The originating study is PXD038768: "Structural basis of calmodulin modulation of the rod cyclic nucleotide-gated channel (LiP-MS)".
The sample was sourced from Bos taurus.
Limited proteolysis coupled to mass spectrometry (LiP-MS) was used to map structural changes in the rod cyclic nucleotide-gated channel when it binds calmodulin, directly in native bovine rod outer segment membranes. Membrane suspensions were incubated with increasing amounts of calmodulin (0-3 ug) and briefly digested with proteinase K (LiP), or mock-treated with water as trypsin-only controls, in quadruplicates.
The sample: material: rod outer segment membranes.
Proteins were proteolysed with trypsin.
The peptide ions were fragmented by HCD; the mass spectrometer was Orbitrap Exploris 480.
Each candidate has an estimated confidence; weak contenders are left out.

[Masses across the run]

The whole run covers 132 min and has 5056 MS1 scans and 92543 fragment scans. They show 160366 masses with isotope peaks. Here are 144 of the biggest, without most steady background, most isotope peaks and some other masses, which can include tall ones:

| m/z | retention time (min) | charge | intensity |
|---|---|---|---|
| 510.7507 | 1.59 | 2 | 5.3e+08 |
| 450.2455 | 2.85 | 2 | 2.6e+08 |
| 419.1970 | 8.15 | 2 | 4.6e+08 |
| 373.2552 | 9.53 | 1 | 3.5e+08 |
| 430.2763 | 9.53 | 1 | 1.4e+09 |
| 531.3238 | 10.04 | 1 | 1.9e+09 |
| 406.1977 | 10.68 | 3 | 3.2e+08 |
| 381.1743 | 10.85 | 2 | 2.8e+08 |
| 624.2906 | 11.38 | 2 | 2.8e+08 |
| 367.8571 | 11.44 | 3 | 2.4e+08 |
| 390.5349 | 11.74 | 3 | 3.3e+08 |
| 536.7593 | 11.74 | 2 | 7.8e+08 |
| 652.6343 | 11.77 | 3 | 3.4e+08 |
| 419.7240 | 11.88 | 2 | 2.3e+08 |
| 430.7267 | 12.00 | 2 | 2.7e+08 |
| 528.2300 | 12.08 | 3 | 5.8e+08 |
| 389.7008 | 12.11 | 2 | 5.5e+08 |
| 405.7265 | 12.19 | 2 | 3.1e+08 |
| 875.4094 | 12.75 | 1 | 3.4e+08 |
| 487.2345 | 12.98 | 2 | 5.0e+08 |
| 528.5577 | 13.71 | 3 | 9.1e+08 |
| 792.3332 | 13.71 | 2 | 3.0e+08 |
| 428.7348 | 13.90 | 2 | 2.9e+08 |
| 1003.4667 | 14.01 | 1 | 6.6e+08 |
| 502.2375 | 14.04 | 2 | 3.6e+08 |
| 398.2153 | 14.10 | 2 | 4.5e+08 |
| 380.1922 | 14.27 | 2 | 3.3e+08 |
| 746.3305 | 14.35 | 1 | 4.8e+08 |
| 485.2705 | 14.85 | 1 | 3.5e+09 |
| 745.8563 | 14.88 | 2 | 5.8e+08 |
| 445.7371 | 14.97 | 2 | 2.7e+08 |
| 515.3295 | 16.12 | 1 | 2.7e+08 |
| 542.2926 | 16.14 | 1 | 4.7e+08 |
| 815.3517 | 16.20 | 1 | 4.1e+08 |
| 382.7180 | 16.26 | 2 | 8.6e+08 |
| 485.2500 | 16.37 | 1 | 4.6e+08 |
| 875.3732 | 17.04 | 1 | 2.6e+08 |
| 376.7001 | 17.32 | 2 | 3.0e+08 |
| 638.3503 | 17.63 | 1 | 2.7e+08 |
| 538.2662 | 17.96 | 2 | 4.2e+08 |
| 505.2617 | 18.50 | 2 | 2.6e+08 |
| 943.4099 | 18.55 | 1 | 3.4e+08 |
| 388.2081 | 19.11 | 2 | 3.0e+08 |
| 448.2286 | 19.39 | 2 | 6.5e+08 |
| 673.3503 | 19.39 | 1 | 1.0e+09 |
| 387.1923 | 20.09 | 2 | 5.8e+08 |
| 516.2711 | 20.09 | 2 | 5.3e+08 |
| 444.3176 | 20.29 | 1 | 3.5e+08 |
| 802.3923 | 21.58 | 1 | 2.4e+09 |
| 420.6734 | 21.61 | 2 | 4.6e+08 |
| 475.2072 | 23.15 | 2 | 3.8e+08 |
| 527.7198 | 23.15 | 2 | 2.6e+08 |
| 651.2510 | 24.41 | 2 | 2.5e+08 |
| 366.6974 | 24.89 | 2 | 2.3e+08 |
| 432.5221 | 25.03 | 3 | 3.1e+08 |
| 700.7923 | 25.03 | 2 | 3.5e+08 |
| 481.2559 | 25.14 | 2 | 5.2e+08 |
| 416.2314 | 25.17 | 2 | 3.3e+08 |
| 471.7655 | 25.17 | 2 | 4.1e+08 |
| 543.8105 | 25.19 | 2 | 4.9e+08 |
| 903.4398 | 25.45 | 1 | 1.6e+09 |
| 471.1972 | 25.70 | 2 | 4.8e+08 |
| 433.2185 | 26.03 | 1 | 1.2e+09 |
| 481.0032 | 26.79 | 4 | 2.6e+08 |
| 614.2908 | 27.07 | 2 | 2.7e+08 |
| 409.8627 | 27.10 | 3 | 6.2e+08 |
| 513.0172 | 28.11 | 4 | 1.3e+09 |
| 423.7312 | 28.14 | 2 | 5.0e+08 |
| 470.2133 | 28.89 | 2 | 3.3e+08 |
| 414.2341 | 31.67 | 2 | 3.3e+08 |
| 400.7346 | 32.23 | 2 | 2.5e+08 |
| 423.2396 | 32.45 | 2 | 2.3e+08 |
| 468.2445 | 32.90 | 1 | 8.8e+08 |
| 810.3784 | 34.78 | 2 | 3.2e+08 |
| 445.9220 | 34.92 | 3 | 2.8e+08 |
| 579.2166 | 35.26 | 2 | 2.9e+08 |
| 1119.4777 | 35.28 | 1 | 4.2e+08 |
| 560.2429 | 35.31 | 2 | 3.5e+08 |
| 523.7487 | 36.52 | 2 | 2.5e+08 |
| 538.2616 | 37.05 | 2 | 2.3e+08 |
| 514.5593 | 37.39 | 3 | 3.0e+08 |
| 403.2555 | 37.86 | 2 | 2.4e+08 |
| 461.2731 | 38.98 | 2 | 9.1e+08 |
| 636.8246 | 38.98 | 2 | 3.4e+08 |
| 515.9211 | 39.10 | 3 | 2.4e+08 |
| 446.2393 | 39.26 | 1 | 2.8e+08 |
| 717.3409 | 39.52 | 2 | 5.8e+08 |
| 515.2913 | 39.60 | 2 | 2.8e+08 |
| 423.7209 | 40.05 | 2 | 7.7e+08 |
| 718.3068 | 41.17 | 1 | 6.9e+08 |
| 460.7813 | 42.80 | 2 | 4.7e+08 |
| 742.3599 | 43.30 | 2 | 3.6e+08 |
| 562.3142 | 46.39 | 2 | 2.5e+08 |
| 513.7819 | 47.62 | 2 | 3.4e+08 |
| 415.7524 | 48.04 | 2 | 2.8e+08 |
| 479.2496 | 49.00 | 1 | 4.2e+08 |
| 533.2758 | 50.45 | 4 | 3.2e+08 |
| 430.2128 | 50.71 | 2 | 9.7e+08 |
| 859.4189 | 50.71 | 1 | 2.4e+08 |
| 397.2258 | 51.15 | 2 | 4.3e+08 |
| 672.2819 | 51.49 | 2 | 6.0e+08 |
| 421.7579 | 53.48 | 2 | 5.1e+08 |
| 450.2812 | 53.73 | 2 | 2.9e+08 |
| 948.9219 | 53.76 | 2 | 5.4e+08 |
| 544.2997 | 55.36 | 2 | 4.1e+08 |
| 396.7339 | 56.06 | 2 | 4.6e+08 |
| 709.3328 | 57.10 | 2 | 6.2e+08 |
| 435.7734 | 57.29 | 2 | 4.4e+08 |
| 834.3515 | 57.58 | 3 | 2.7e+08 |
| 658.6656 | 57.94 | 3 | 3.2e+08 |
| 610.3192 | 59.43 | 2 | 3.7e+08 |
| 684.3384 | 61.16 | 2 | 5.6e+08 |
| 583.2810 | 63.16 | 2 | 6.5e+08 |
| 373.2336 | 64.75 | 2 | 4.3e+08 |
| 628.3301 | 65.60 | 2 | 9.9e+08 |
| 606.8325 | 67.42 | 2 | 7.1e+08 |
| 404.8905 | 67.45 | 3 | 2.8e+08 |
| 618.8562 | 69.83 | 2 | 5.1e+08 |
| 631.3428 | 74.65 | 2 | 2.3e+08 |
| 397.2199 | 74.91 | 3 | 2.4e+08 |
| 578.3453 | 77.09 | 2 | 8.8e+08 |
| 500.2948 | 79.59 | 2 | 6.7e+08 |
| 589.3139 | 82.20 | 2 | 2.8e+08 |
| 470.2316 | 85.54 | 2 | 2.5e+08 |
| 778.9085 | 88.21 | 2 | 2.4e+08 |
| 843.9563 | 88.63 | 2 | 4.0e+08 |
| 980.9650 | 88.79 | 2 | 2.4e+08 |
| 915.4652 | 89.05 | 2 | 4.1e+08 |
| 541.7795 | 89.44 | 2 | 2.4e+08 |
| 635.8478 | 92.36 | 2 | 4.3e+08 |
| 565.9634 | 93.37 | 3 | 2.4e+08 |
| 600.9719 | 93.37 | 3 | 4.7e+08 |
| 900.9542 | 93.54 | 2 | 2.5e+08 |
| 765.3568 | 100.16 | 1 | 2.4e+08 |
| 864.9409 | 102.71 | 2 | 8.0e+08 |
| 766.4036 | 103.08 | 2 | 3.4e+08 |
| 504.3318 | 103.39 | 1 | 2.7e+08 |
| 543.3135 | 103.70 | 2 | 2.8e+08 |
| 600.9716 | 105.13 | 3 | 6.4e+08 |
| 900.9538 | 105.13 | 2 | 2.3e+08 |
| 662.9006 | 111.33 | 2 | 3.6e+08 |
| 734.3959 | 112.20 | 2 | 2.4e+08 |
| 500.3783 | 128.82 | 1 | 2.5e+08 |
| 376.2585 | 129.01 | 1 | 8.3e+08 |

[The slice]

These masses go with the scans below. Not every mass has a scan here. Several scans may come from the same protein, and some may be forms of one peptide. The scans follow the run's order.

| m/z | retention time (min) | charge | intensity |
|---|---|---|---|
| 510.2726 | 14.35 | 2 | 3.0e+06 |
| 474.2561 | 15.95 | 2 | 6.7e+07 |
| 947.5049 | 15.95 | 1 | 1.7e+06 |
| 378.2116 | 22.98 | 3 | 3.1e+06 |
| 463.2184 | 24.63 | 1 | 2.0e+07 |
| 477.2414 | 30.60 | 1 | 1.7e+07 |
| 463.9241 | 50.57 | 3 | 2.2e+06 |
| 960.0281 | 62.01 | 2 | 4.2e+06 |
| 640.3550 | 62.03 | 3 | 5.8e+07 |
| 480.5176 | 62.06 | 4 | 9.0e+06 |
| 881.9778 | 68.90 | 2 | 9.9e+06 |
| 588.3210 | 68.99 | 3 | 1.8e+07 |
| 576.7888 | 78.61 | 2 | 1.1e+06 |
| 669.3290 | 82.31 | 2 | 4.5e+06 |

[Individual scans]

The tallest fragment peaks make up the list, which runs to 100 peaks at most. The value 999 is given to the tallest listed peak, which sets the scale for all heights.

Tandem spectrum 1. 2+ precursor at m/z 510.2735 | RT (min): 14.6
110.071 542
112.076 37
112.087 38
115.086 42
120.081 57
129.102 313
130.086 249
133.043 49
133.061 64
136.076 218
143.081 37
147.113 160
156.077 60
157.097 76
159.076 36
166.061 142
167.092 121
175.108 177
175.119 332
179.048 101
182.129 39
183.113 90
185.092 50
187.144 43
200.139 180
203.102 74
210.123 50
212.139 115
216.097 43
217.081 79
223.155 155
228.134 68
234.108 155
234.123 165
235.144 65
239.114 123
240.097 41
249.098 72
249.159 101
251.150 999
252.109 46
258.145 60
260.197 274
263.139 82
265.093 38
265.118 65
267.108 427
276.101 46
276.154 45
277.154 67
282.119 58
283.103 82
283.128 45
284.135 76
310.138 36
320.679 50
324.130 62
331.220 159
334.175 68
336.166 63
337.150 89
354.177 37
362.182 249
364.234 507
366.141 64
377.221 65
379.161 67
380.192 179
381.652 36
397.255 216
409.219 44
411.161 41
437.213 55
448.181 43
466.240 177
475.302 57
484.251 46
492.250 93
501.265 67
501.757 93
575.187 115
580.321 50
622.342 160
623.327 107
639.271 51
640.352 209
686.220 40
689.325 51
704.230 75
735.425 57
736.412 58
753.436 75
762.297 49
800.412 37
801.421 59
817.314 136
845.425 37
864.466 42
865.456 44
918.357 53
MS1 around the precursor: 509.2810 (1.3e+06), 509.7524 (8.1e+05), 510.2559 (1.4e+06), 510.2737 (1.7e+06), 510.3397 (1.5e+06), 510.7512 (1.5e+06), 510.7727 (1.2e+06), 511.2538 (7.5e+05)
Marked peaks: 175.119 [y1 +R]; 331.220 [y2 +R]; 640.352 [y5 +PPD]; 320.679 [y5++]; 753.436 [y6 +I]; 377.221 [y6++]; 267.108 [b2 +HE]; 380.192 [b3 +I]; 689.325 [b6 +PPD]; 845.425 [b7 +R]; 622.342 [y5-H2O]; 623.327 [y5-NH3]; 735.425 [y6-H2O]; 736.412 [y6-NH3]; 864.466 [y7-H2O]; 865.456 [y7-NH3]; 249.098 [b2-H2O]; 362.182 [b3-H2O]; 239.114 [a2]; 501.265 [parent-H2O++]; 501.757 [parent-NH3++]; 310.138 [int. PPD]; 466.240 [int. PPDR]; 110.071 [imm. H]; 112.087 [imm. R-NH3]
What it could be: {"HEIPPDRR": "strong, 85%", "another sequence or form": "very weak, 15%"}
Protein: Retinal guanylyl cyclase 1 (GUCY2D, P55203)

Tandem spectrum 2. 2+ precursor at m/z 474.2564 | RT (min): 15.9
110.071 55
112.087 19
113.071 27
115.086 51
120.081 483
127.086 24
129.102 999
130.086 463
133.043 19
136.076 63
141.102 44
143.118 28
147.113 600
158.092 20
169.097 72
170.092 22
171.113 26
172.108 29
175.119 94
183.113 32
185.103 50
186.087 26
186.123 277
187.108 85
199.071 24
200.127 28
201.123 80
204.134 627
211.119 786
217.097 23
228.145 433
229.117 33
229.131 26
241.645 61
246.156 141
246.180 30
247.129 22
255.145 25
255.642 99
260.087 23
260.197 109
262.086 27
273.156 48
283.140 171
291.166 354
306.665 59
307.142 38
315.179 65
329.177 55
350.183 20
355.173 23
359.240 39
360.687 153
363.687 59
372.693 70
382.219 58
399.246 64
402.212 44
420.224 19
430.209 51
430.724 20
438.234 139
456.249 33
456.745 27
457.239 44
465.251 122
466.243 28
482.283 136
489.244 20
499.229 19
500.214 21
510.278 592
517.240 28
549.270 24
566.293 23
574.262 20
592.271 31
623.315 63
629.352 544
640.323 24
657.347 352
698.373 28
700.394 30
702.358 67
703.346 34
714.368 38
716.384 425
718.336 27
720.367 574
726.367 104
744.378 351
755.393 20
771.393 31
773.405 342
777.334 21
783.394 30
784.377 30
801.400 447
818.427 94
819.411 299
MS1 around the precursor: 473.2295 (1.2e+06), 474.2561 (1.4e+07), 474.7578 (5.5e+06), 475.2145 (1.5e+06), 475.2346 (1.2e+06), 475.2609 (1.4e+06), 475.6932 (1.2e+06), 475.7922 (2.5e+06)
Marked peaks: 147.113 [y1 +K]; 204.134 [y2 +G]; 291.166 [y3 +S]; 438.234 [y4 +F]; 566.293 [y5 +Q]; 623.315 [y6 +G]; 720.367 [y7 +P]; 360.687 [y7++]; 228.145 [b2 +AR]; 382.219 [b4 +PG]; 510.278 [b5 +Q]; 255.642 [b5++]; 657.347 [b6 +F]; 329.177 [b6++]; 744.378 [b7 +S]; 372.693 [b7++]; 801.400 [b8 +G]; 129.102 [y1-H2O]; 130.086 [y1-NH3]; 186.123 [y2-H2O]; 187.108 [y2-NH3]; 273.156 [y3-H2O]; 420.224 [y4-H2O]; 549.270 [y5-NH3]; 702.358 [y7-H2O]; 703.346 [y7-NH3]; 211.119 [b2-NH3]; 247.129 [b5-NH3++]; 640.323 [b6-NH3]; 726.367 [b7-H2O]; 363.687 [b7-H2O++]; 783.394 [b8-H2O]; 784.377 [b8-NH3]; 482.283 [a5]; 629.352 [a6]; 716.384 [a7]; 773.405 [a8]; 465.251 [parent-H2O++]; 158.092 [int. GQ-CO]; 186.087 [int. GQ]; 283.140 [int. PGQ]; 430.209 [int. PGQF]; 517.240 [int. PGQFS]; 574.262 [int. PGQFSG]; 112.087 [imm. R-NH3]; 120.081 [imm. F]
What it could be: {"ARPGQFSGK": "very strong, 99%"}
Protein: Retinal guanylyl cyclase 1 (GUCY2D, P55203)

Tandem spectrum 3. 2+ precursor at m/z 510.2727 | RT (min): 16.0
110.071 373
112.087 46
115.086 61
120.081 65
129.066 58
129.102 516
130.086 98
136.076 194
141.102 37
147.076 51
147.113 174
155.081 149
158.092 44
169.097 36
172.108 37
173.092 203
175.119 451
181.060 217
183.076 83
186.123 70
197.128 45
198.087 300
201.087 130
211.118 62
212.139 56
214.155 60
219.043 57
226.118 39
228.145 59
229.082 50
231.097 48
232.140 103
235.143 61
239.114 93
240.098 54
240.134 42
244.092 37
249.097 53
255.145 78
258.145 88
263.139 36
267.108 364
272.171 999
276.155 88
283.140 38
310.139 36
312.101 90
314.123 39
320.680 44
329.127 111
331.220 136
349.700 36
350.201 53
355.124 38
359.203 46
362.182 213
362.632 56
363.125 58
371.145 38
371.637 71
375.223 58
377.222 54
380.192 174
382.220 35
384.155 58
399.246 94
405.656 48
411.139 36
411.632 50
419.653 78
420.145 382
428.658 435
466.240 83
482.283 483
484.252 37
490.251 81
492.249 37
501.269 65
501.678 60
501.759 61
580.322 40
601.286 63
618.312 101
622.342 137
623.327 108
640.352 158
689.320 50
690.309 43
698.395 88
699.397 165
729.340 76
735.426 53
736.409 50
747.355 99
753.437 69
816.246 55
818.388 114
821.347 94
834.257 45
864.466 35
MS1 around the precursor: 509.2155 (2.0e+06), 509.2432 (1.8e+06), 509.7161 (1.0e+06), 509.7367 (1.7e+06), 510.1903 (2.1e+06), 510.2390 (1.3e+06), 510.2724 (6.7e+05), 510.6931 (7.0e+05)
The same precursor as scan 1. Shared peaks include that scan's b3, b6, y1, y2, y5, y5++, y6 and y6++.
Marked peaks: 175.119 [y1 +R]; 331.220 [y2 +R]; 640.352 [y5 +PPD]; 320.680 [y5++]; 753.437 [y6 +I]; 377.222 [y6++]; 267.108 [b2 +HE]; 380.192 [b3 +I]; 689.320 [b6 +PPD]; 158.092 [y1-NH3]; 622.342 [y5-H2O]; 623.327 [y5-NH3]; 735.426 [y6-H2O]; 736.409 [y6-NH3]; 864.466 [y7-H2O]; 249.097 [b2-H2O]; 362.182 [b3-H2O]; 239.114 [a2]; 501.269 [parent-H2O++]; 501.759 [parent-NH3++]; 310.139 [int. PPD]; 466.240 [int. PPDR]; 110.071 [imm. H]; 112.087 [imm. R-NH3]
What it could be: {"HEIPPDRR": "moderate, 80%", "another sequence or form": "very weak, 20%"}
Protein: Retinal guanylyl cyclase 1 (GUCY2D, P55203), if the peptide is right

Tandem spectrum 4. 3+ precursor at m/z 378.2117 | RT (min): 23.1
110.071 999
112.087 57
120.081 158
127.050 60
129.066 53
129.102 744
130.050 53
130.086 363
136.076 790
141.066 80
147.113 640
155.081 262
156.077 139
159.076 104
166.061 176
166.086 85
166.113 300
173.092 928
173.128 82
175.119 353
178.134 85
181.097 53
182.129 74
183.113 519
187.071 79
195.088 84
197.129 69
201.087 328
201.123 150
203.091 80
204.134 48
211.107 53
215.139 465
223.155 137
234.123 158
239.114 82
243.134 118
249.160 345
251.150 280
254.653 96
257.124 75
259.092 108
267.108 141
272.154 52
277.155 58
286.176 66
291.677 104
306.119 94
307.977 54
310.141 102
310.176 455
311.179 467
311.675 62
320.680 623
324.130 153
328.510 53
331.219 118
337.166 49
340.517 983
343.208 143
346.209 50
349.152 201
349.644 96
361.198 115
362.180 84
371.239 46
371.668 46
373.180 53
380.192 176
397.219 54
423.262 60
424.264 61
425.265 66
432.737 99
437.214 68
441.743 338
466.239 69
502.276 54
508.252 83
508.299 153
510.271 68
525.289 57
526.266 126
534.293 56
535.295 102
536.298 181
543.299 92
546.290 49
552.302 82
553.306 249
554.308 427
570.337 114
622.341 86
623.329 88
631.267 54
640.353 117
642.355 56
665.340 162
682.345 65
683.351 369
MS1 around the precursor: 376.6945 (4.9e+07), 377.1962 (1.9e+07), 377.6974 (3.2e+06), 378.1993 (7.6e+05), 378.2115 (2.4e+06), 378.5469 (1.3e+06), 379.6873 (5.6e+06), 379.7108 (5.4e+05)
Relative to scan 1, this peptide measures about 113.08 Da heavier. The peaks in common include scan 1's y1, y2, y5 and y5++. Shifted by that mass: that scan's b2 to 380.192 (b3 here).
Marked peaks: 175.119 [y1 +R]; 331.219 [y2 +R]; 166.113 [y2++]; 543.299 [y4 +PD]; 272.154 [y4++]; 640.353 [y5 +P]; 320.680 [y5++]; 441.743 [y7++ +EI]; 510.271 [y8++ +H]; 340.517 [y8+++]; 251.150 [b2 +LH]; 380.192 [b3 +E]; 525.289 [y4-H2O]; 622.341 [y5-H2O]; 623.329 [y5-NH3]; 311.675 [y5-H2O++]; 432.737 [y7-H2O++]; 362.180 [b3-H2O]; 223.155 [a2]; 310.141 [int. PPD]; 466.239 [int. PPDR]; 110.071 [imm. H]; 112.087 [imm. R-NH3]
What it could be: {"LHEIPPDRR": "very strong, 99%"}
Protein: Retinal guanylyl cyclase 1 (GUCY2D, P55203)

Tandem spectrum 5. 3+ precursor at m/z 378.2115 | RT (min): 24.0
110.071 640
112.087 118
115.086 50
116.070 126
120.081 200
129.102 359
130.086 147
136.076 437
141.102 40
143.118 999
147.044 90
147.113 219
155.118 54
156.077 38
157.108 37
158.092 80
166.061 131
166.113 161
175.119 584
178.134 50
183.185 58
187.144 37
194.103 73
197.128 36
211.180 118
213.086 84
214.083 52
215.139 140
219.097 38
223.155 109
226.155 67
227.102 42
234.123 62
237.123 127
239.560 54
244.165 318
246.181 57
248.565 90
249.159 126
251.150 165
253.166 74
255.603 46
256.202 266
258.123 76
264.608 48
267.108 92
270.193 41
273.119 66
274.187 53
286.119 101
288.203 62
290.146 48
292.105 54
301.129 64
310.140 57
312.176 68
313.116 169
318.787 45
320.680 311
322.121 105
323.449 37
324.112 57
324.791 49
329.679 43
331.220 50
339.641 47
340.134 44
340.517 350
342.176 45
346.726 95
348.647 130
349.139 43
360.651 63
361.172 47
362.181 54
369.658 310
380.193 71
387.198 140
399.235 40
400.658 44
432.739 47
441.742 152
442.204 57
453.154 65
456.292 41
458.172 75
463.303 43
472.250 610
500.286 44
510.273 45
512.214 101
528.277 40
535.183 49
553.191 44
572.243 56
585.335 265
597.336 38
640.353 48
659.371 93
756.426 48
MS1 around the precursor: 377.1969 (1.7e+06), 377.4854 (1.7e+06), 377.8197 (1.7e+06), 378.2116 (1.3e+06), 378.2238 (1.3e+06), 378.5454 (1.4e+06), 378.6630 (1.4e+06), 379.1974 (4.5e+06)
The same precursor as scan 4. The peaks in common include scan 4's y1, y2, y2++, y5, y5++, y7++, y8++ and y8+++.
Marked peaks: 175.119 [y1 +R]; 331.220 [y2 +R]; 166.113 [y2++]; 640.353 [y5 +PPD]; 320.680 [y5++]; 441.742 [y7++ +EI]; 510.273 [y8++ +H]; 340.517 [y8+++]; 251.150 [b2 +LH]; 380.193 [b3 +E]; 157.108 [y1-H2O]; 158.092 [y1-NH3]; 432.739 [y7-H2O++]; 362.181 [b3-H2O]; 223.155 [a2]; 310.140 [int. PPD]; 110.071 [imm. H]; 112.087 [imm. R-NH3]
What it could be: {"LHEIPPDRR": "very strong, 98%"}
Protein: Retinal guanylyl cyclase 1 (GUCY2D, P55203)

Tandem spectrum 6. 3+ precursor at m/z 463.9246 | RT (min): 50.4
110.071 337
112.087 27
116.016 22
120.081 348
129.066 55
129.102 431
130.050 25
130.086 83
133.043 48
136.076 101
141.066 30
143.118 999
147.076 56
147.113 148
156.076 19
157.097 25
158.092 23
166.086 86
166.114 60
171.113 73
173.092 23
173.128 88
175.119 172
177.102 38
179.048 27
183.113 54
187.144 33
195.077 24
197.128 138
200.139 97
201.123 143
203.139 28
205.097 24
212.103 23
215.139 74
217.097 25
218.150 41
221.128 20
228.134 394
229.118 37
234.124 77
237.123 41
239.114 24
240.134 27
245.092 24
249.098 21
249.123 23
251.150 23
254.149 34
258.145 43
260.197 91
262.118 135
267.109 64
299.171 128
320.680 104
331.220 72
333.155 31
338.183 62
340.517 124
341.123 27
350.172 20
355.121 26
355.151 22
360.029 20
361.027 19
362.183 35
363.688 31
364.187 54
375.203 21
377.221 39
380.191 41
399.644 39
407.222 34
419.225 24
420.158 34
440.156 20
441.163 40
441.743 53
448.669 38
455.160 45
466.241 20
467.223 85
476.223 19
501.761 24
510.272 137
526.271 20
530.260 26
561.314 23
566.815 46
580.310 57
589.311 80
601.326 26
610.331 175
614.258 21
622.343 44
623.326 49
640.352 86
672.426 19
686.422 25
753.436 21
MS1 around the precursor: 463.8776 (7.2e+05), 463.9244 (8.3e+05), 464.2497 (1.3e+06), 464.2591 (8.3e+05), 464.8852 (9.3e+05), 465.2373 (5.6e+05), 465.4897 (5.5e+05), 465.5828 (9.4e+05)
Compared with scan 4, this peptide measures about 257.14 Da heavier. Shared peaks include that scan's y1, y2, y2++, y5, y5++, y7++ and y8++.
Marked peaks: 175.119 [y1 +R]; 331.220 [y2 +R]; 166.114 [y2++]; 640.352 [y5 +PPD]; 320.680 [y5++]; 753.436 [y6 +I]; 377.221 [y6++]; 441.743 [y7++ +E]; 510.272 [y8++ +H]; 566.815 [y9++ +L]; 610.331 [y10++ +S]; 407.222 [y10+++]; 171.113 [b2 +GI]; 258.145 [b3 +S]; 158.092 [y1-NH3]; 526.271 [y4-NH3]; 622.343 [y5-H2O]; 623.326 [y5-NH3]; 501.761 [y8-NH3++]; 601.326 [y10-H2O++]; 240.134 [b3-H2O]; 143.118 [a2]; 338.183 [int. SLH]; 362.183 [int. LHE-H2O]; 380.191 [int. LHE]; 466.241 [int. PPDR]; 467.223 [int. SLHE]; 110.071 [imm. H]; 112.087 [imm. R-NH3]
What it could be: {"GISLHEIPPDRR": "very strong, 99%"}
Protein: Retinal guanylyl cyclase 1 (GUCY2D, P55203)

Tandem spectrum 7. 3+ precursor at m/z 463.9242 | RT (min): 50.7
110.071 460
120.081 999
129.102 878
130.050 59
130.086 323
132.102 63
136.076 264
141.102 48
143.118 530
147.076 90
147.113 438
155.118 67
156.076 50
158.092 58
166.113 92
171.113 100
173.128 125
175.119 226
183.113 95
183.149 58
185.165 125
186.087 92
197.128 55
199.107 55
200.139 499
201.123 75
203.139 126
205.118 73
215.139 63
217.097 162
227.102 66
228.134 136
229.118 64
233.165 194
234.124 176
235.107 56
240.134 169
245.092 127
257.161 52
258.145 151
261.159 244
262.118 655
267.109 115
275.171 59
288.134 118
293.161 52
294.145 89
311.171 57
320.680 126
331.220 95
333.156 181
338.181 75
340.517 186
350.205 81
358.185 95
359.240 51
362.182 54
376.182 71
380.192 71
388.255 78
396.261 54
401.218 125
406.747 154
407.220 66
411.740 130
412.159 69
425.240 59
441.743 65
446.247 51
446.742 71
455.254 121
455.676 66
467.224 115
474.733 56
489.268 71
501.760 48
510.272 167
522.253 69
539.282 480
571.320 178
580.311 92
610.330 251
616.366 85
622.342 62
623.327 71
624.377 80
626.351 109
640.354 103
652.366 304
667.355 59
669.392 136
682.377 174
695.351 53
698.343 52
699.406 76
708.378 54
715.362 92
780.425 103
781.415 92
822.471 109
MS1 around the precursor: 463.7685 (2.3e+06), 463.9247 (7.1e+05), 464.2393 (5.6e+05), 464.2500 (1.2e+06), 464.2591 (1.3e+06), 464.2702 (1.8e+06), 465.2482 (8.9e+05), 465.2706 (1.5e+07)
Same precursor as scan 6 and at about the same time. Shared peaks include scan 6's y2, y2++, y5, y5++, y7++, y8++, y10++ and y10+++.
Marked peaks: 175.119 [y1 +R]; 331.220 [y2 +R]; 166.113 [y2++]; 446.247 [y3 +D]; 640.354 [y5 +PP]; 320.680 [y5++]; 441.743 [y7++ +EI]; 510.272 [y8++ +H]; 610.330 [y10++ +SL]; 407.220 [y10+++]; 171.113 [b2 +GI]; 258.145 [b3 +S]; 158.092 [y1-NH3]; 622.342 [y5-H2O]; 623.327 [y5-NH3]; 501.760 [y8-NH3++]; 240.134 [b3-H2O]; 143.118 [a2]; 110.071 [imm. H]
What it could be: {"GISLHEIPPDRR": "very strong, 99%"}
Protein: Retinal guanylyl cyclase 1 (GUCY2D, P55203)

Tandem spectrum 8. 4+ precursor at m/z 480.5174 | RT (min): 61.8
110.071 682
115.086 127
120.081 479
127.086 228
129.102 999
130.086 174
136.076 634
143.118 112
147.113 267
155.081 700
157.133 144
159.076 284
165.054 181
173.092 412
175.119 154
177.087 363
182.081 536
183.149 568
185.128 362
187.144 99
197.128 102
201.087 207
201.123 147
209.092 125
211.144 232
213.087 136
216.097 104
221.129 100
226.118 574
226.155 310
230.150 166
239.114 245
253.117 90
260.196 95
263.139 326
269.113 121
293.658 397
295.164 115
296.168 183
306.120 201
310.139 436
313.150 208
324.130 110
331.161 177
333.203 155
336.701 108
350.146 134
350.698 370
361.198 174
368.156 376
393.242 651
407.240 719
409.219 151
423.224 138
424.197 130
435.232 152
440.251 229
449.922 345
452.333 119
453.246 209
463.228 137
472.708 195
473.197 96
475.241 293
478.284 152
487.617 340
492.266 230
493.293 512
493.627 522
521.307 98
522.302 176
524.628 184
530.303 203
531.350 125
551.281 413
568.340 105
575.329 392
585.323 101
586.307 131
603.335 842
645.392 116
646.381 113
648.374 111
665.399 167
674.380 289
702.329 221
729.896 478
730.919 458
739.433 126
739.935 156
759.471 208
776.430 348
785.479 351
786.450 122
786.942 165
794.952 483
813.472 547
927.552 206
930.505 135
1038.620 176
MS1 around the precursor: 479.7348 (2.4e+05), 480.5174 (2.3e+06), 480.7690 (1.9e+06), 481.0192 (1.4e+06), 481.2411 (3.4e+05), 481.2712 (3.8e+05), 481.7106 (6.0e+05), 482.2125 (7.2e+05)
Marked peaks: 177.087 [y2 +AS]; 331.161 [y4 +PG]; 361.198 [b3 +RGF]; 475.241 [b4 +N]; 603.335 [b5 +K]; 350.698 [b6++ +P]; 813.472 [b7 +I]; 407.240 [b7++]; 1038.620 [b9 +PK]; 568.340 [b10++ +P]; 674.380 [b12++ +PD]; 449.922 [b12+++]; 730.919 [b13++ +L]; 487.617 [b13+++]; 794.952 [b14++ +Q]; 530.303 [b14+++]; 159.076 [y2-H2O]; 216.097 [y3-H2O]; 313.150 [y4-H2O]; 585.323 [b5-H2O]; 586.307 [b5-NH3]; 293.658 [b5-NH3++]; 333.203 [a3]; 785.479 [a7]; 226.118 [int. PGA]; 310.139 [int. PPD]; 423.224 [int. PPDL]; 551.281 [int. PPDLQ]; 648.374 [int. PKPPDL]; 120.081 [imm. F]
What it could be: {"RGFNKPIPKPPDLQPGAS": "very strong, 99%"}
Protein: Retinal guanylyl cyclase 1 (GUCY2D, P55203)

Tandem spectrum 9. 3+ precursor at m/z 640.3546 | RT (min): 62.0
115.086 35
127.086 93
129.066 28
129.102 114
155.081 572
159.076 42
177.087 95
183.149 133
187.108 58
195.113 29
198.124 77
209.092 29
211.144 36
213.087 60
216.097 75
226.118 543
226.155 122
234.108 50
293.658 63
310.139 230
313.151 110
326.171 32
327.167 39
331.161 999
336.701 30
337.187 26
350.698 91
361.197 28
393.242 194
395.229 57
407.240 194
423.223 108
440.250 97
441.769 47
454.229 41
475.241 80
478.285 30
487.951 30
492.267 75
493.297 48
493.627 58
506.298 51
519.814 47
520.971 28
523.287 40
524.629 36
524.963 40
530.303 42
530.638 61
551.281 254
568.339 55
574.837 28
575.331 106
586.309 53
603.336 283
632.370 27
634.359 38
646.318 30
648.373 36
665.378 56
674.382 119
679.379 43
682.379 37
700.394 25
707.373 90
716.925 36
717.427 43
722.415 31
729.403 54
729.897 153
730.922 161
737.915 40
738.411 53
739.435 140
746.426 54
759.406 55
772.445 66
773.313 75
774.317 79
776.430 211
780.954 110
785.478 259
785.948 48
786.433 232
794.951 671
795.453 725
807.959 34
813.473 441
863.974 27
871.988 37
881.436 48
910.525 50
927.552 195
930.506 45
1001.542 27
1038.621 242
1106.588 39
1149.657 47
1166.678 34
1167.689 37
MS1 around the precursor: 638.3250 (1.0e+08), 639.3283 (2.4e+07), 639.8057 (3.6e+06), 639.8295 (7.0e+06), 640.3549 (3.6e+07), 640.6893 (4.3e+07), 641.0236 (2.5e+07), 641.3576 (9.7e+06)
Same neutral mass as scan 8, at another charge and at about the same time. Shared peaks include scan 8's b7++, b9, b10++, b12++, b13++, b14++, y2 and y4.
Marked peaks: 177.087 [y2 +AS]; 234.108 [y3 +G]; 331.161 [y4 +P]; 881.436 [y9]; 1106.588 [y11 +PK]; 361.197 [b3 +RGF]; 475.241 [b4 +N]; 603.336 [b5 +K]; 700.394 [b6 +P]; 350.698 [b6++]; 813.473 [b7 +I]; 407.240 [b7++]; 910.525 [b8 +P]; 1038.621 [b9 +K]; 519.814 [b9++]; 568.339 [b10++ +P]; 674.382 [b12++ +PD]; 730.922 [b13++ +L]; 794.951 [b14++ +Q]; 871.988 [b16++ +PG]; 159.076 [y2-H2O]; 216.097 [y3-H2O]; 313.151 [y4-H2O]; 586.309 [b5-NH3]; 293.658 [b5-NH3++]; 682.379 [b6-H2O]; 665.378 [b12-H2O++]; 722.415 [b13-NH3++]; 785.948 [b14-H2O++]; 786.433 [b14-NH3++]; 785.478 [a7]; 127.086 [int. PG-CO]; 129.066 [int. GA]; 155.081 [int. PG]; 183.149 [int. PI-CO]; 195.113 [int. PP]; 198.124 [int. QP-CO]; 211.144 [int. PI]; 213.087 [int. PD]; 226.118 [int. QP]; 226.155 [int. KP]; 310.139 [int. PPD]; 326.171 [int. PDL]; 423.223 [int. PPDL]; 454.229 [int. PDLQ]; 551.281 [int. PPDLQ]; 648.373 [int. PKPPDL]; 795.453 [b14++ isotope]
What it could be: {"RGFNKPIPKPPDLQPGAS": "very strong, 99%"}
Protein: Retinal guanylyl cyclase 1 (GUCY2D, P55203)

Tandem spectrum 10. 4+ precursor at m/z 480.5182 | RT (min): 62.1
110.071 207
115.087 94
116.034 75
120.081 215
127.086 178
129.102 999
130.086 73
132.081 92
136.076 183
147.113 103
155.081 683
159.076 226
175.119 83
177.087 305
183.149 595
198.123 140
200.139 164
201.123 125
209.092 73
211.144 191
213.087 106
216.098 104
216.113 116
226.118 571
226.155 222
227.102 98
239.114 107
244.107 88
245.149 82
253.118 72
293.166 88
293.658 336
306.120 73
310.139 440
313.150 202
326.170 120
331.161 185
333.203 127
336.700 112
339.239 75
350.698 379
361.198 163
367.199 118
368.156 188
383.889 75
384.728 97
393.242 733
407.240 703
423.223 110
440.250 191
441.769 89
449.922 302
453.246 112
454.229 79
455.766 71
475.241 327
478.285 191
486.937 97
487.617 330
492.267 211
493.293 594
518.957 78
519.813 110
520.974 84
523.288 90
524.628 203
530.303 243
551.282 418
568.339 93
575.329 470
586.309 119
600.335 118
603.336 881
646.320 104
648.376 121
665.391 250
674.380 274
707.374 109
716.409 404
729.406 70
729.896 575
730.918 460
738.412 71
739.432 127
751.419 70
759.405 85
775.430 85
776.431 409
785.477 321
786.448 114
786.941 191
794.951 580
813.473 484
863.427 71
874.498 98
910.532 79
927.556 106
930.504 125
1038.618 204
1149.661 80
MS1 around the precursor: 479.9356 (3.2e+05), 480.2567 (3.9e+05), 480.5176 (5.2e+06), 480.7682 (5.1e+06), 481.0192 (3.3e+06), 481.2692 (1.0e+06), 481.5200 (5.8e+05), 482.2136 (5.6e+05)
The same neutral mass as scan 9, at another charge and at about the same time. Recurring here: that scan's b9, b9++, b10++, b12++, b13++, b14++, y2 and y4.
Marked peaks: 177.087 [y2 +AS]; 331.161 [y4 +PG]; 361.198 [b3 +RGF]; 475.241 [b4 +N]; 603.336 [b5 +K]; 350.698 [b6++ +P]; 813.473 [b7 +I]; 407.240 [b7++]; 910.532 [b8 +P]; 455.766 [b8++]; 1038.618 [b9 +K]; 519.813 [b9++]; 568.339 [b10++ +P]; 674.380 [b12++ +PD]; 449.922 [b12+++]; 730.918 [b13++ +L]; 487.617 [b13+++]; 794.951 [b14++ +Q]; 530.303 [b14+++]; 159.076 [y2-H2O]; 216.098 [y3-H2O]; 313.150 [y4-H2O]; 863.427 [y9-H2O]; 586.309 [b5-NH3]; 293.166 [b5-H2O++]; 293.658 [b5-NH3++]; 333.203 [a3]; 785.477 [a7]; 226.118 [int. PGA]; 310.139 [int. PPD]; 326.170 [int. PDL]; 339.239 [int. KPI]; 423.223 [int. PPDL]; 454.229 [int. PDLQ]; 551.282 [int. PPDLQ]; 648.376 [int. PKPPDL]; 120.081 [imm. F]
What it could be: {"RGFNKPIPKPPDLQPGAS": "very strong, 99%"}
Protein: Retinal guanylyl cyclase 1 (GUCY2D, P55203)

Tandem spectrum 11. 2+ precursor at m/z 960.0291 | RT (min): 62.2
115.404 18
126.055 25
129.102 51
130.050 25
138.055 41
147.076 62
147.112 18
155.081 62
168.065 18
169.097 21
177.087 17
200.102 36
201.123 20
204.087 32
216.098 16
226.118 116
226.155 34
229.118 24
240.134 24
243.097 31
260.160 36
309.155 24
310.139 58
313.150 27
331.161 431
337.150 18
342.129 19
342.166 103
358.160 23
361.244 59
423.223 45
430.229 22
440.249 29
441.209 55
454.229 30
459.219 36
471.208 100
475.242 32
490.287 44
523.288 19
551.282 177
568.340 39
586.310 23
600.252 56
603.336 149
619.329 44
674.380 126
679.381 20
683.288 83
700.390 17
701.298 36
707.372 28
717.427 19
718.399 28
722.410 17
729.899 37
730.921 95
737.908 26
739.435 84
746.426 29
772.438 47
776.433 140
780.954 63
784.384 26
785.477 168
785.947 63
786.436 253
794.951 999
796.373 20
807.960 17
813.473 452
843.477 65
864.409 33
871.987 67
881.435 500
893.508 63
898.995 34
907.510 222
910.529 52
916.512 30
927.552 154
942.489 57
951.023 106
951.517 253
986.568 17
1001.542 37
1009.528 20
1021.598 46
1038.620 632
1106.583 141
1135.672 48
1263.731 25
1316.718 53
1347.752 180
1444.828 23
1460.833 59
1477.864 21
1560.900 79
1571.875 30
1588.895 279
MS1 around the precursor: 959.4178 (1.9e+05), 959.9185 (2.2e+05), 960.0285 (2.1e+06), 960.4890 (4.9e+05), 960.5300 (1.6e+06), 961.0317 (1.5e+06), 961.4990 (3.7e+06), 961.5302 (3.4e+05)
Same neutral mass as scan 10, in a different charge state and at about the same time. Recurring here: that scan's b8, b9, b10++, b12++, b13++, b14++, y2 and y4.
Marked peaks: 177.087 [y2 +AS]; 331.161 [y4 +PG]; 459.219 [y5 +Q]; 784.384 [y8 +PDL]; 881.435 [y9 +P]; 1009.528 [y10 +K]; 1106.583 [y11 +P]; 1316.718 [y13 +PI]; 475.242 [b4]; 603.336 [b5 +K]; 700.390 [b6 +P]; 813.473 [b7 +I]; 910.529 [b8 +P]; 1038.620 [b9 +K]; 1135.672 [b10 +P]; 568.340 [b10++]; 1347.752 [b12 +PD]; 674.380 [b12++]; 1460.833 [b13 +L]; 730.921 [b13++]; 1588.895 [b14 +Q]; 794.951 [b14++]; 843.477 [b15++ +P]; 871.987 [b16++ +G]; 907.510 [b17++ +A]; 216.098 [y3-H2O]; 313.150 [y4-H2O]; 441.209 [y5-H2O]; 864.409 [y9-NH3]; 586.310 [b5-NH3]; 1021.598 [b9-NH3]; 722.410 [b13-NH3++]; 1571.875 [b14-NH3]; 785.947 [b14-H2O++]; 786.436 [b14-NH3++]; 898.995 [b17-NH3++]; 785.477 [a7]; 1560.900 [a14]; 951.023 [parent-H2O++]; 951.517 [parent-NH3++]; 155.081 [int. PG]; 201.123 [int. DL-CO]; 226.118 [int. QP]; 226.155 [int. KP]; 229.118 [int. DL]; 310.139 [int. PPD]; 423.223 [int. PPDL]; 454.229 [int. PDLQ]; 551.282 [int. PPDLQ]
What it could be: {"RGFNKPIPKPPDLQPGAS": "very strong, 99%"}
Protein: Retinal guanylyl cyclase 1 (GUCY2D, P55203)

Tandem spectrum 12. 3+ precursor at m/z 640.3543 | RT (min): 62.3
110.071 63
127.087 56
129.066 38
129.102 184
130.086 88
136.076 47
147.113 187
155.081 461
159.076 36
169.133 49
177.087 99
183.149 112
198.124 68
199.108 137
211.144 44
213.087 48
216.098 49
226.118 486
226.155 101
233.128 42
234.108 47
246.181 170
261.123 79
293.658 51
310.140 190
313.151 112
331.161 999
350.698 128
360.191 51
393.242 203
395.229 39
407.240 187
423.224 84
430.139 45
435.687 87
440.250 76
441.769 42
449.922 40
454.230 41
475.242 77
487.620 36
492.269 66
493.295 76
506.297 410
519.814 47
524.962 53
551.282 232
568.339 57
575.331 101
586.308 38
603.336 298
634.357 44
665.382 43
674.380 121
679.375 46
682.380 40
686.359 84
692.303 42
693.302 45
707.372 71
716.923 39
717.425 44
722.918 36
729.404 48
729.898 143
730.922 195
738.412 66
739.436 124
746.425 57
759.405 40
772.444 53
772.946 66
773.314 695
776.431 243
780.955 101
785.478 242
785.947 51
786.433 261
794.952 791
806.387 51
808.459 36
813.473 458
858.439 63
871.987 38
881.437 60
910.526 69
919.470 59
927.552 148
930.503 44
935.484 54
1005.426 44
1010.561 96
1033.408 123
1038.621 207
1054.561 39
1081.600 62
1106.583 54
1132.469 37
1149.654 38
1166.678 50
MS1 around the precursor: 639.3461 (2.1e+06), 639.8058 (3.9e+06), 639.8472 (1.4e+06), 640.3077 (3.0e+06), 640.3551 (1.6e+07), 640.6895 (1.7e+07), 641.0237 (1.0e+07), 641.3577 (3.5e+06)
Same neutral mass as scan 8, in a different charge state. Shared peaks include scan 8's b7++, b9, b10++, b12++, b13++, b14++, y2 and y4.
Marked peaks: 177.087 [y2 +AS]; 234.108 [y3 +G]; 331.161 [y4 +P]; 881.437 [y9]; 1106.583 [y11 +PK]; 722.918 [y14++ +KPI]; 475.242 [b4]; 603.336 [b5 +K]; 350.698 [b6++ +P]; 813.473 [b7 +I]; 407.240 [b7++]; 910.526 [b8 +P]; 1038.621 [b9 +K]; 519.814 [b9++]; 568.339 [b10++ +P]; 674.380 [b12++ +PD]; 730.922 [b13++ +L]; 794.952 [b14++ +Q]; 871.987 [b16++ +PG]; 159.076 [y2-H2O]; 216.098 [y3-H2O]; 313.151 [y4-H2O]; 586.308 [b5-NH3]; 293.658 [b5-NH3++]; 682.380 [b6-H2O]; 785.947 [b14-H2O++]; 786.433 [b14-NH3++]; 785.478 [a7]; 634.357 [parent-H2O+++]; 226.118 [int. PGA]; 310.140 [int. PPD]; 423.224 [int. PPDL]; 454.230 [int. PDLQ]; 551.282 [int. PPDLQ]
What it could be: {"RGFNKPIPKPPDLQPGAS": "very strong, 99%"}
Protein: Retinal guanylyl cyclase 1 (GUCY2D, P55203)

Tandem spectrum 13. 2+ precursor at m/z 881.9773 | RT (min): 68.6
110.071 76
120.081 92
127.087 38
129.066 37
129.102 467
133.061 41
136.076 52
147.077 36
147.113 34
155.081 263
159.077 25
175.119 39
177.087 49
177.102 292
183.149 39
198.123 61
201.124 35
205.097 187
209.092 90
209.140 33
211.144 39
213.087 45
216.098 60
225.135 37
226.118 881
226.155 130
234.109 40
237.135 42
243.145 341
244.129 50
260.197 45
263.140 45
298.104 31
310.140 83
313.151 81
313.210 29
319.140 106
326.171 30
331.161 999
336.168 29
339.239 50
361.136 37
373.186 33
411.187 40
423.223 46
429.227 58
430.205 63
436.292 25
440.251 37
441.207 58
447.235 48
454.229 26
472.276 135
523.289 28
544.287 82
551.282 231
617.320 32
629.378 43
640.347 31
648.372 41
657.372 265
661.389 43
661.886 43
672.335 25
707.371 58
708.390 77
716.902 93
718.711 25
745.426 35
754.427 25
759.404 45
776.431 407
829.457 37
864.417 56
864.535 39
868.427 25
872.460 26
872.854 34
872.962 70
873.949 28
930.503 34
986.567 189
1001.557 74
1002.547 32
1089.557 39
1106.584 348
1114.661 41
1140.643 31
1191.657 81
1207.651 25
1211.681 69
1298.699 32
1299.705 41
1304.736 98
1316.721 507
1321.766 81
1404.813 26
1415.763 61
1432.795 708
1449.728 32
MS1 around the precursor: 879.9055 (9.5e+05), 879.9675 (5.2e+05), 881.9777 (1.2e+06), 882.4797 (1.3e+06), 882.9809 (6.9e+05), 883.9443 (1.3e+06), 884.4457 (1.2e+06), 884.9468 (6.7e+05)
Relative to scan 8, this peptide measures about 156.10 Da lighter. The peaks in common include that scan's y2 and y4. Shifted by that mass, divided by the ion's charge: scan 8's b3 to 205.097 (b2 here), b4 to 319.140 (b3 here), b5 to 447.235 (b4 here), b7 to 657.372 (b6 here), b14++ to 716.902 (b13++ here).
Marked peaks: 177.087 [y2 +AS]; 234.109 [y3 +G]; 331.161 [y4 +P]; 1106.584 [y11]; 1316.721 [y13 +PI]; 205.097 [b2 +GF]; 319.140 [b3 +N]; 447.235 [b4 +K]; 544.287 [b5 +P]; 657.372 [b6 +I]; 754.427 [b7 +P]; 1191.657 [b11]; 1304.736 [b12 +L]; 1432.795 [b13 +Q]; 716.902 [b13++]; 829.457 [b16++ +PGA]; 159.077 [y2-H2O]; 216.098 [y3-H2O]; 313.151 [y4-H2O]; 441.207 [y5-H2O]; 864.417 [y9-NH3]; 1089.557 [y11-NH3]; 1299.705 [y13-NH3]; 429.227 [b4-H2O]; 430.205 [b4-NH3]; 640.347 [b6-NH3]; 1415.763 [b13-NH3]; 708.390 [b13-NH3++]; 177.102 [a2]; 629.378 [a6]; 127.087 [int. PG-CO]; 129.066 [int. GA]; 155.081 [int. PG]; 183.149 [int. PI-CO]; 198.123 [int. QP-CO]; 211.144 [int. PI]; 213.087 [int. PD]; 226.118 [int. QP]; 226.155 [int. KP]; 243.145 [int. NK]; 310.140 [int. PPD]; 326.171 [int. PDL]; 339.239 [int. KPI]; 423.223 [int. PPDL]; 436.292 [int. KPIP]; 454.229 [int. PDLQ]; 551.282 [int. PPDLQ]; 648.372 [int. PKPPDL]; 120.081 [imm. F]
What it could be: {"GFNKPIPKPPDLQPGAS": "very strong, 99%"}
Protein: Retinal guanylyl cyclase 1 (GUCY2D, P55203)

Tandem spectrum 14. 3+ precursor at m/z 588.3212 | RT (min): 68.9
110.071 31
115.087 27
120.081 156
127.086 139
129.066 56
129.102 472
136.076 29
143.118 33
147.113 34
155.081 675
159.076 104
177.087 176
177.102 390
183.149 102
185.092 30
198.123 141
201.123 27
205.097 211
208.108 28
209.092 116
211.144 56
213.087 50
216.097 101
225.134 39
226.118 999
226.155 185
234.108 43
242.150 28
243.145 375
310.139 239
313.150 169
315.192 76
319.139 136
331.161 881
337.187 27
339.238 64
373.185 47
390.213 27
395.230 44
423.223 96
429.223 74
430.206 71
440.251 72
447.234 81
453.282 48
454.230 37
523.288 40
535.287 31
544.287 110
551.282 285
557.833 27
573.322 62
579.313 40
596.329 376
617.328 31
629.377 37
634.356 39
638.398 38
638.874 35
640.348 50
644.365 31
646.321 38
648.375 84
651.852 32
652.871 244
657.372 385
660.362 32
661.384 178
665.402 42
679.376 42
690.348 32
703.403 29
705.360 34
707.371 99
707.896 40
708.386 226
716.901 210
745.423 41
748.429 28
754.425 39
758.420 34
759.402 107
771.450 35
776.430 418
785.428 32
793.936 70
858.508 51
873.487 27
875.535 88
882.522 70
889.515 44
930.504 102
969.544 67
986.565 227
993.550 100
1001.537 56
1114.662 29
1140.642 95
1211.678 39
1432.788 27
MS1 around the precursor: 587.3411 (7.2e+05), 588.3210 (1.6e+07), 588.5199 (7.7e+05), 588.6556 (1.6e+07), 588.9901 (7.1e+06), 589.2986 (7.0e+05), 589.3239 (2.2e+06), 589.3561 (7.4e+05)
Same neutral mass as scan 13, at another charge and at about the same time. Recurring here: scan 13's b5, b6, b7, b13, b13++, y2, y3 and y4.
Marked peaks: 177.087 [y2 +AS]; 234.108 [y3 +G]; 331.161 [y4 +P]; 205.097 [b2 +GF]; 319.139 [b3 +N]; 447.234 [b4 +K]; 544.287 [b5 +P]; 657.372 [b6 +I]; 754.425 [b7 +P]; 882.522 [b8 +K]; 596.329 [b11++ +PPD]; 652.871 [b12++ +L]; 1432.788 [b13 +Q]; 716.901 [b13++]; 793.936 [b15++ +PG]; 159.076 [y2-H2O]; 216.097 [y3-H2O]; 313.150 [y4-H2O]; 429.223 [b4-H2O]; 430.206 [b4-NH3]; 640.348 [b6-NH3]; 707.896 [b13-H2O++]; 708.386 [b13-NH3++]; 785.428 [b15-NH3++]; 177.102 [a2]; 629.377 [a6]; 226.118 [int. PGA]; 310.139 [int. PPD]; 339.238 [int. KPI]; 390.213 [int. FNK]; 423.223 [int. PPDL]; 453.282 [int. NKPI]; 454.230 [int. PDLQ]; 535.287 [int. PKPPD]; 551.282 [int. PPDLQ]; 648.375 [int. PKPPDL]; 120.081 [imm. F]
What it could be: {"GFNKPIPKPPDLQPGAS": "very strong, 99%"}
Protein: Retinal guanylyl cyclase 1 (GUCY2D, P55203)

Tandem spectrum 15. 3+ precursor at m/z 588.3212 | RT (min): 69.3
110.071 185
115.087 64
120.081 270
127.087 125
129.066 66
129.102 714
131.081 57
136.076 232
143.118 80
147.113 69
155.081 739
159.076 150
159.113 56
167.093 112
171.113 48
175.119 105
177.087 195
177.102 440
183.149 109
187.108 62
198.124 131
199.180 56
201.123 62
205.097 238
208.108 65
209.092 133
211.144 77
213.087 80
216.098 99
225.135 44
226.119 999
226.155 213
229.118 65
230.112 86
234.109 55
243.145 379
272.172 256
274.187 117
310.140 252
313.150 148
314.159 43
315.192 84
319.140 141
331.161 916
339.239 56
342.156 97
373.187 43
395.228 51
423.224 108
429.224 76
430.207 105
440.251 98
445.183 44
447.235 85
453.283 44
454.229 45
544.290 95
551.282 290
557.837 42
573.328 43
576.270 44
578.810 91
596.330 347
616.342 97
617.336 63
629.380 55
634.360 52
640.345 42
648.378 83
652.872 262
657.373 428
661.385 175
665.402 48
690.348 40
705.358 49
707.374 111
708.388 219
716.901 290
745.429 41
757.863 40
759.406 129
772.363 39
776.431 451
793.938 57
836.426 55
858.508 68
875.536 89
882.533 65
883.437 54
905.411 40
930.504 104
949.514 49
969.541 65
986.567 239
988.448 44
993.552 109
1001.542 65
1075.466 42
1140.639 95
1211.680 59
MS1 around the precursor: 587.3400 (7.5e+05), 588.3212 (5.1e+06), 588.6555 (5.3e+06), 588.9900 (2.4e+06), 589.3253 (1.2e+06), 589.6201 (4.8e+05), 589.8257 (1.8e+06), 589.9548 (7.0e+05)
The same precursor as scan 14 and at about the same time. Recurring here: that scan's b6, b11++, b12++, b13++, b15++, y2, y3 and y4.
Marked peaks: 177.087 [y2 +AS]; 234.109 [y3 +G]; 331.161 [y4 +P]; 205.097 [b2 +GF]; 319.140 [b3 +N]; 447.235 [b4 +K]; 544.290 [b5 +P]; 657.373 [b6 +I]; 596.330 [b11++]; 652.872 [b12++ +L]; 716.901 [b13++ +Q]; 793.938 [b15++ +PG]; 159.076 [y2-H2O]; 216.098 [y3-H2O]; 313.150 [y4-H2O]; 429.224 [b4-H2O]; 430.207 [b4-NH3]; 640.345 [b6-NH3]; 708.388 [b13-NH3++]; 177.102 [a2]; 629.380 [a6]; 226.119 [int. PGA]; 310.140 [int. PPD]; 339.239 [int. KPI]; 423.224 [int. PPDL]; 453.283 [int. NKPI]; 454.229 [int. PDLQ]; 551.282 [int. PPDLQ]; 120.081 [imm. F]
What it could be: {"GFNKPIPKPPDLQPGAS": "very strong, 99%"}
Protein: Retinal guanylyl cyclase 1 (GUCY2D, P55203)

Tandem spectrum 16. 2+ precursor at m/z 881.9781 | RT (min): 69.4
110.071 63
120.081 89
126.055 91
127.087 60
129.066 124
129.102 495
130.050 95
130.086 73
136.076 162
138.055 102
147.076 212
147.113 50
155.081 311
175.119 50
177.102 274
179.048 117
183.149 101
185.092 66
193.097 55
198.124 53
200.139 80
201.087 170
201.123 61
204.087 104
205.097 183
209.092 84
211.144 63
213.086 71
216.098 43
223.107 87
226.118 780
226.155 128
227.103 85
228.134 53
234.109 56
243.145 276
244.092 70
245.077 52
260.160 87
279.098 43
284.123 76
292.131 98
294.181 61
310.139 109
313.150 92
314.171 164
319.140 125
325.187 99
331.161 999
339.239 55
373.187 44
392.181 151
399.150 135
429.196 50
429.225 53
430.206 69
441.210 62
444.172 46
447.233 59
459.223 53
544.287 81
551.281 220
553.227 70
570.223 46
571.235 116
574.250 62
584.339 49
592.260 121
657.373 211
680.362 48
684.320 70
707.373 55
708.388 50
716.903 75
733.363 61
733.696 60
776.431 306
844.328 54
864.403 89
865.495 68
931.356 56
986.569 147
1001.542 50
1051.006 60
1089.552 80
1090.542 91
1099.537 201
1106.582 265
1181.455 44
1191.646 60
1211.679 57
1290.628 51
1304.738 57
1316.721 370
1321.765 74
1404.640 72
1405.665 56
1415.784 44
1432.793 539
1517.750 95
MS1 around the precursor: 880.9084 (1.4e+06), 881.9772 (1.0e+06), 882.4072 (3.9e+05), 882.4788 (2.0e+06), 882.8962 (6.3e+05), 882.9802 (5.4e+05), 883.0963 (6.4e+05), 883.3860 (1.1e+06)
Same neutral mass as scan 14, in a different charge state and at about the same time. Shared peaks include scan 14's b3, b4, b5, b6, b13, b13++, y3 and y4.
Marked peaks: 234.109 [y3 +GAS]; 331.161 [y4 +P]; 459.223 [y5 +Q]; 1106.582 [y11]; 1316.721 [y13 +PI]; 205.097 [b2 +GF]; 319.140 [b3 +N]; 447.233 [b4 +K]; 544.287 [b5 +P]; 657.373 [b6 +I]; 1191.646 [b11]; 1304.738 [b12 +L]; 1432.793 [b13 +Q]; 716.903 [b13++]; 216.098 [y3-H2O]; 313.150 [y4-H2O]; 441.210 [y5-H2O]; 864.403 [y9-NH3]; 1089.552 [y11-NH3]; 429.225 [b4-H2O]; 430.206 [b4-NH3]; 865.495 [b8-NH3]; 708.388 [b13-NH3++]; 177.102 [a2]; 226.118 [int. PGA]; 310.139 [int. PPD]; 339.239 [int. KPI]; 551.281 [int. PPDLQ]; 120.081 [imm. F]
What it could be: {"GFNKPIPKPPDLQPGAS": "very strong, 99%"}
Protein: Retinal guanylyl cyclase 1 (GUCY2D, P55203)

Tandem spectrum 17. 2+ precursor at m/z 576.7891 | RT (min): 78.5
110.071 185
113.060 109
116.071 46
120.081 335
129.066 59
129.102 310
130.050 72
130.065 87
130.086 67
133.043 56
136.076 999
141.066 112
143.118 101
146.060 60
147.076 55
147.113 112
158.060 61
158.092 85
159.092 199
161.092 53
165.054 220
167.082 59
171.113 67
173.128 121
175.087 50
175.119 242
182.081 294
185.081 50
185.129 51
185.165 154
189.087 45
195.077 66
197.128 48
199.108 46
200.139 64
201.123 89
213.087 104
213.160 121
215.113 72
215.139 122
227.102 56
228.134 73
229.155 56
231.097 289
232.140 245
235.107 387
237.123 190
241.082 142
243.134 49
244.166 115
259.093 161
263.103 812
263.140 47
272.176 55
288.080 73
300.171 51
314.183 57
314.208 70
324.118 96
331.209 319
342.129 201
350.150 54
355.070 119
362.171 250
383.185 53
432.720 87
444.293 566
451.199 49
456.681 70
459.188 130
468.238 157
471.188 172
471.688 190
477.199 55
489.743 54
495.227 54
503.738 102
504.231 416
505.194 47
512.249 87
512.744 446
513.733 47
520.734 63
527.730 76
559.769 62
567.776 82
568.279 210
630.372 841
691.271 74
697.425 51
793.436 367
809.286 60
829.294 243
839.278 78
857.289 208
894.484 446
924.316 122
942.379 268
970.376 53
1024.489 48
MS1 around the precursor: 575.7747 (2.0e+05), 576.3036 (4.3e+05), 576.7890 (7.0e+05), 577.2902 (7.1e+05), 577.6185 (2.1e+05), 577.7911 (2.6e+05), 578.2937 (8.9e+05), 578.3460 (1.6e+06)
Marked peaks: 175.119 [y1 +R]; 232.140 [y2 +G]; 331.209 [y3 +V]; 444.293 [y4 +L]; 630.372 [y5 +W]; 793.436 [y6 +Y]; 894.484 [y7 +T]; 259.093 [b2 +EE]; 158.092 [y1-NH3]; 215.113 [y2-NH3]; 314.183 [y3-NH3]; 241.082 [b2-H2O]; 342.129 [b3-H2O]; 505.194 [b4-H2O]; 691.271 [b5-H2O]; 231.097 [a2]; 568.279 [parent-NH3++]; 451.199 [int. TYW]; 136.076 [imm. Y]; 159.092 [imm. W]
What it could be: {"EETYWLVGR": "very strong, 99%"}
Protein: Retinal guanylyl cyclase 1 (GUCY2D, P55203)

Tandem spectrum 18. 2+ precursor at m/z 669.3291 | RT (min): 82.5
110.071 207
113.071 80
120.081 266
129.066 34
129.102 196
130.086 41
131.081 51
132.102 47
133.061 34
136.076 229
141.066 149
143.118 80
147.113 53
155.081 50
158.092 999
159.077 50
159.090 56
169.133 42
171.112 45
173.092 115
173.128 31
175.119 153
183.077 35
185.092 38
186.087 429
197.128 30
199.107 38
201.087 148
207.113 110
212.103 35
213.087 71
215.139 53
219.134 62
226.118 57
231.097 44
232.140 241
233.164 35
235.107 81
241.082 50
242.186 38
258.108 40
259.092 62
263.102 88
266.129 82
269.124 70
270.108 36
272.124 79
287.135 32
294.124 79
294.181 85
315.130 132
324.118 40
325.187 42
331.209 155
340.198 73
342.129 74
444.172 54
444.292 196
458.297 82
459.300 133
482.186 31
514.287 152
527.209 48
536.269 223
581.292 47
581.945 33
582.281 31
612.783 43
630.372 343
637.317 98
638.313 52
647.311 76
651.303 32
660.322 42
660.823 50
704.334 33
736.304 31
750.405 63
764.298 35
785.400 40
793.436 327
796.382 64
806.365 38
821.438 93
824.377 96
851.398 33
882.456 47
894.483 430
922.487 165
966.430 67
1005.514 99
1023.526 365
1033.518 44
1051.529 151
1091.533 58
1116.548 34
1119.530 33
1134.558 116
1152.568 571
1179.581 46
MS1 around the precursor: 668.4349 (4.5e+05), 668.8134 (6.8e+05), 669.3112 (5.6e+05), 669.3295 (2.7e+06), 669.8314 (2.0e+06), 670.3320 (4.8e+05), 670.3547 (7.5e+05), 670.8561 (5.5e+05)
Against scan 17, the neutral mass is about 185.08 Da heavier. Recurring here: scan 17's y1, y2, y3, y4, y5, y6 and y7. Shifted by that mass: scan 17's b2 to 444.172 (b4 here).
Marked peaks: 175.119 [y1 +R]; 232.140 [y2 +G]; 331.209 [y3 +V]; 444.292 [y4 +L]; 630.372 [y5 +W]; 793.436 [y6 +Y]; 894.483 [y7 +T]; 1023.526 [y8 +E]; 1152.568 [y9 +E]; 186.087 [b2 +(cam)-GA]; 315.130 [b3 +E]; 444.172 [b4 +E]; 1005.514 [y8-H2O]; 1134.558 [y9-H2O]; 527.209 [b5-H2O]; 158.092 [a2]; 287.135 [a3]; 660.322 [parent-H2O++]; 173.092 [int. AE-CO]; 183.077 [int. AE-H2O]; 201.087 [int. AE]; 213.087 [int. ET-H2O]; 231.097 [int. ET]; 241.082 [int. EE-H2O]; 259.092 [int. EE]; 136.076 [imm. Y]; 159.090 [imm. W]; 660.823 [parent-H2O++ isotope]
What it could be: {"(cam)-GAEETYWLVGR": "moderate, 65%", "another sequence or form": "very weak, 35%"}
Protein: Retinal guanylyl cyclase 1 (GUCY2D, P55203), if the peptide is right

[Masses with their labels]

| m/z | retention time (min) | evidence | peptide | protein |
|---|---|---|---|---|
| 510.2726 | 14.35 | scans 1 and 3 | HEIPPDRR | GUCY2D |
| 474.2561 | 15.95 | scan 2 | ARPGQFSGK | GUCY2D |
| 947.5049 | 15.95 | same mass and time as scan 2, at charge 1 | ARPGQFSGK | GUCY2D |
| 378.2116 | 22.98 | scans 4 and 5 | LHEIPPDRR | GUCY2D |
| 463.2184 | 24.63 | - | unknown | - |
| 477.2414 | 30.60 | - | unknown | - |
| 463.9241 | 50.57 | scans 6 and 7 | GISLHEIPPDRR | GUCY2D |
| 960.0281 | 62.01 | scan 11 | RGFNKPIPKPPDLQPGAS | GUCY2D |
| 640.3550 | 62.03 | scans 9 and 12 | RGFNKPIPKPPDLQPGAS | GUCY2D |
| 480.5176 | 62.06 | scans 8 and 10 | RGFNKPIPKPPDLQPGAS | GUCY2D |
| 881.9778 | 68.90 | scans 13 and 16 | GFNKPIPKPPDLQPGAS | GUCY2D |
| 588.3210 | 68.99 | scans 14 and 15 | GFNKPIPKPPDLQPGAS | GUCY2D |
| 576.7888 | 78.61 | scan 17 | EETYWLVGR | GUCY2D |
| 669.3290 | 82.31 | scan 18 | (cam)-GAEETYWLVGR (uncertain) | GUCY2D, if the peptide is right |

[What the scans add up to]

- Scans 1, 2, 4, 5, 6, 7, 8, 9, 10, 11, 12, 13, 14, 15, 16 and 17: 7 peptides of Retinal guanylyl cyclase 1 (GUCY2D, P55203). These scans cover residues 1056-1082, 1085-1096 and 1102-1110 of its 1110 residues. Scans 3 and 18 may belong here too.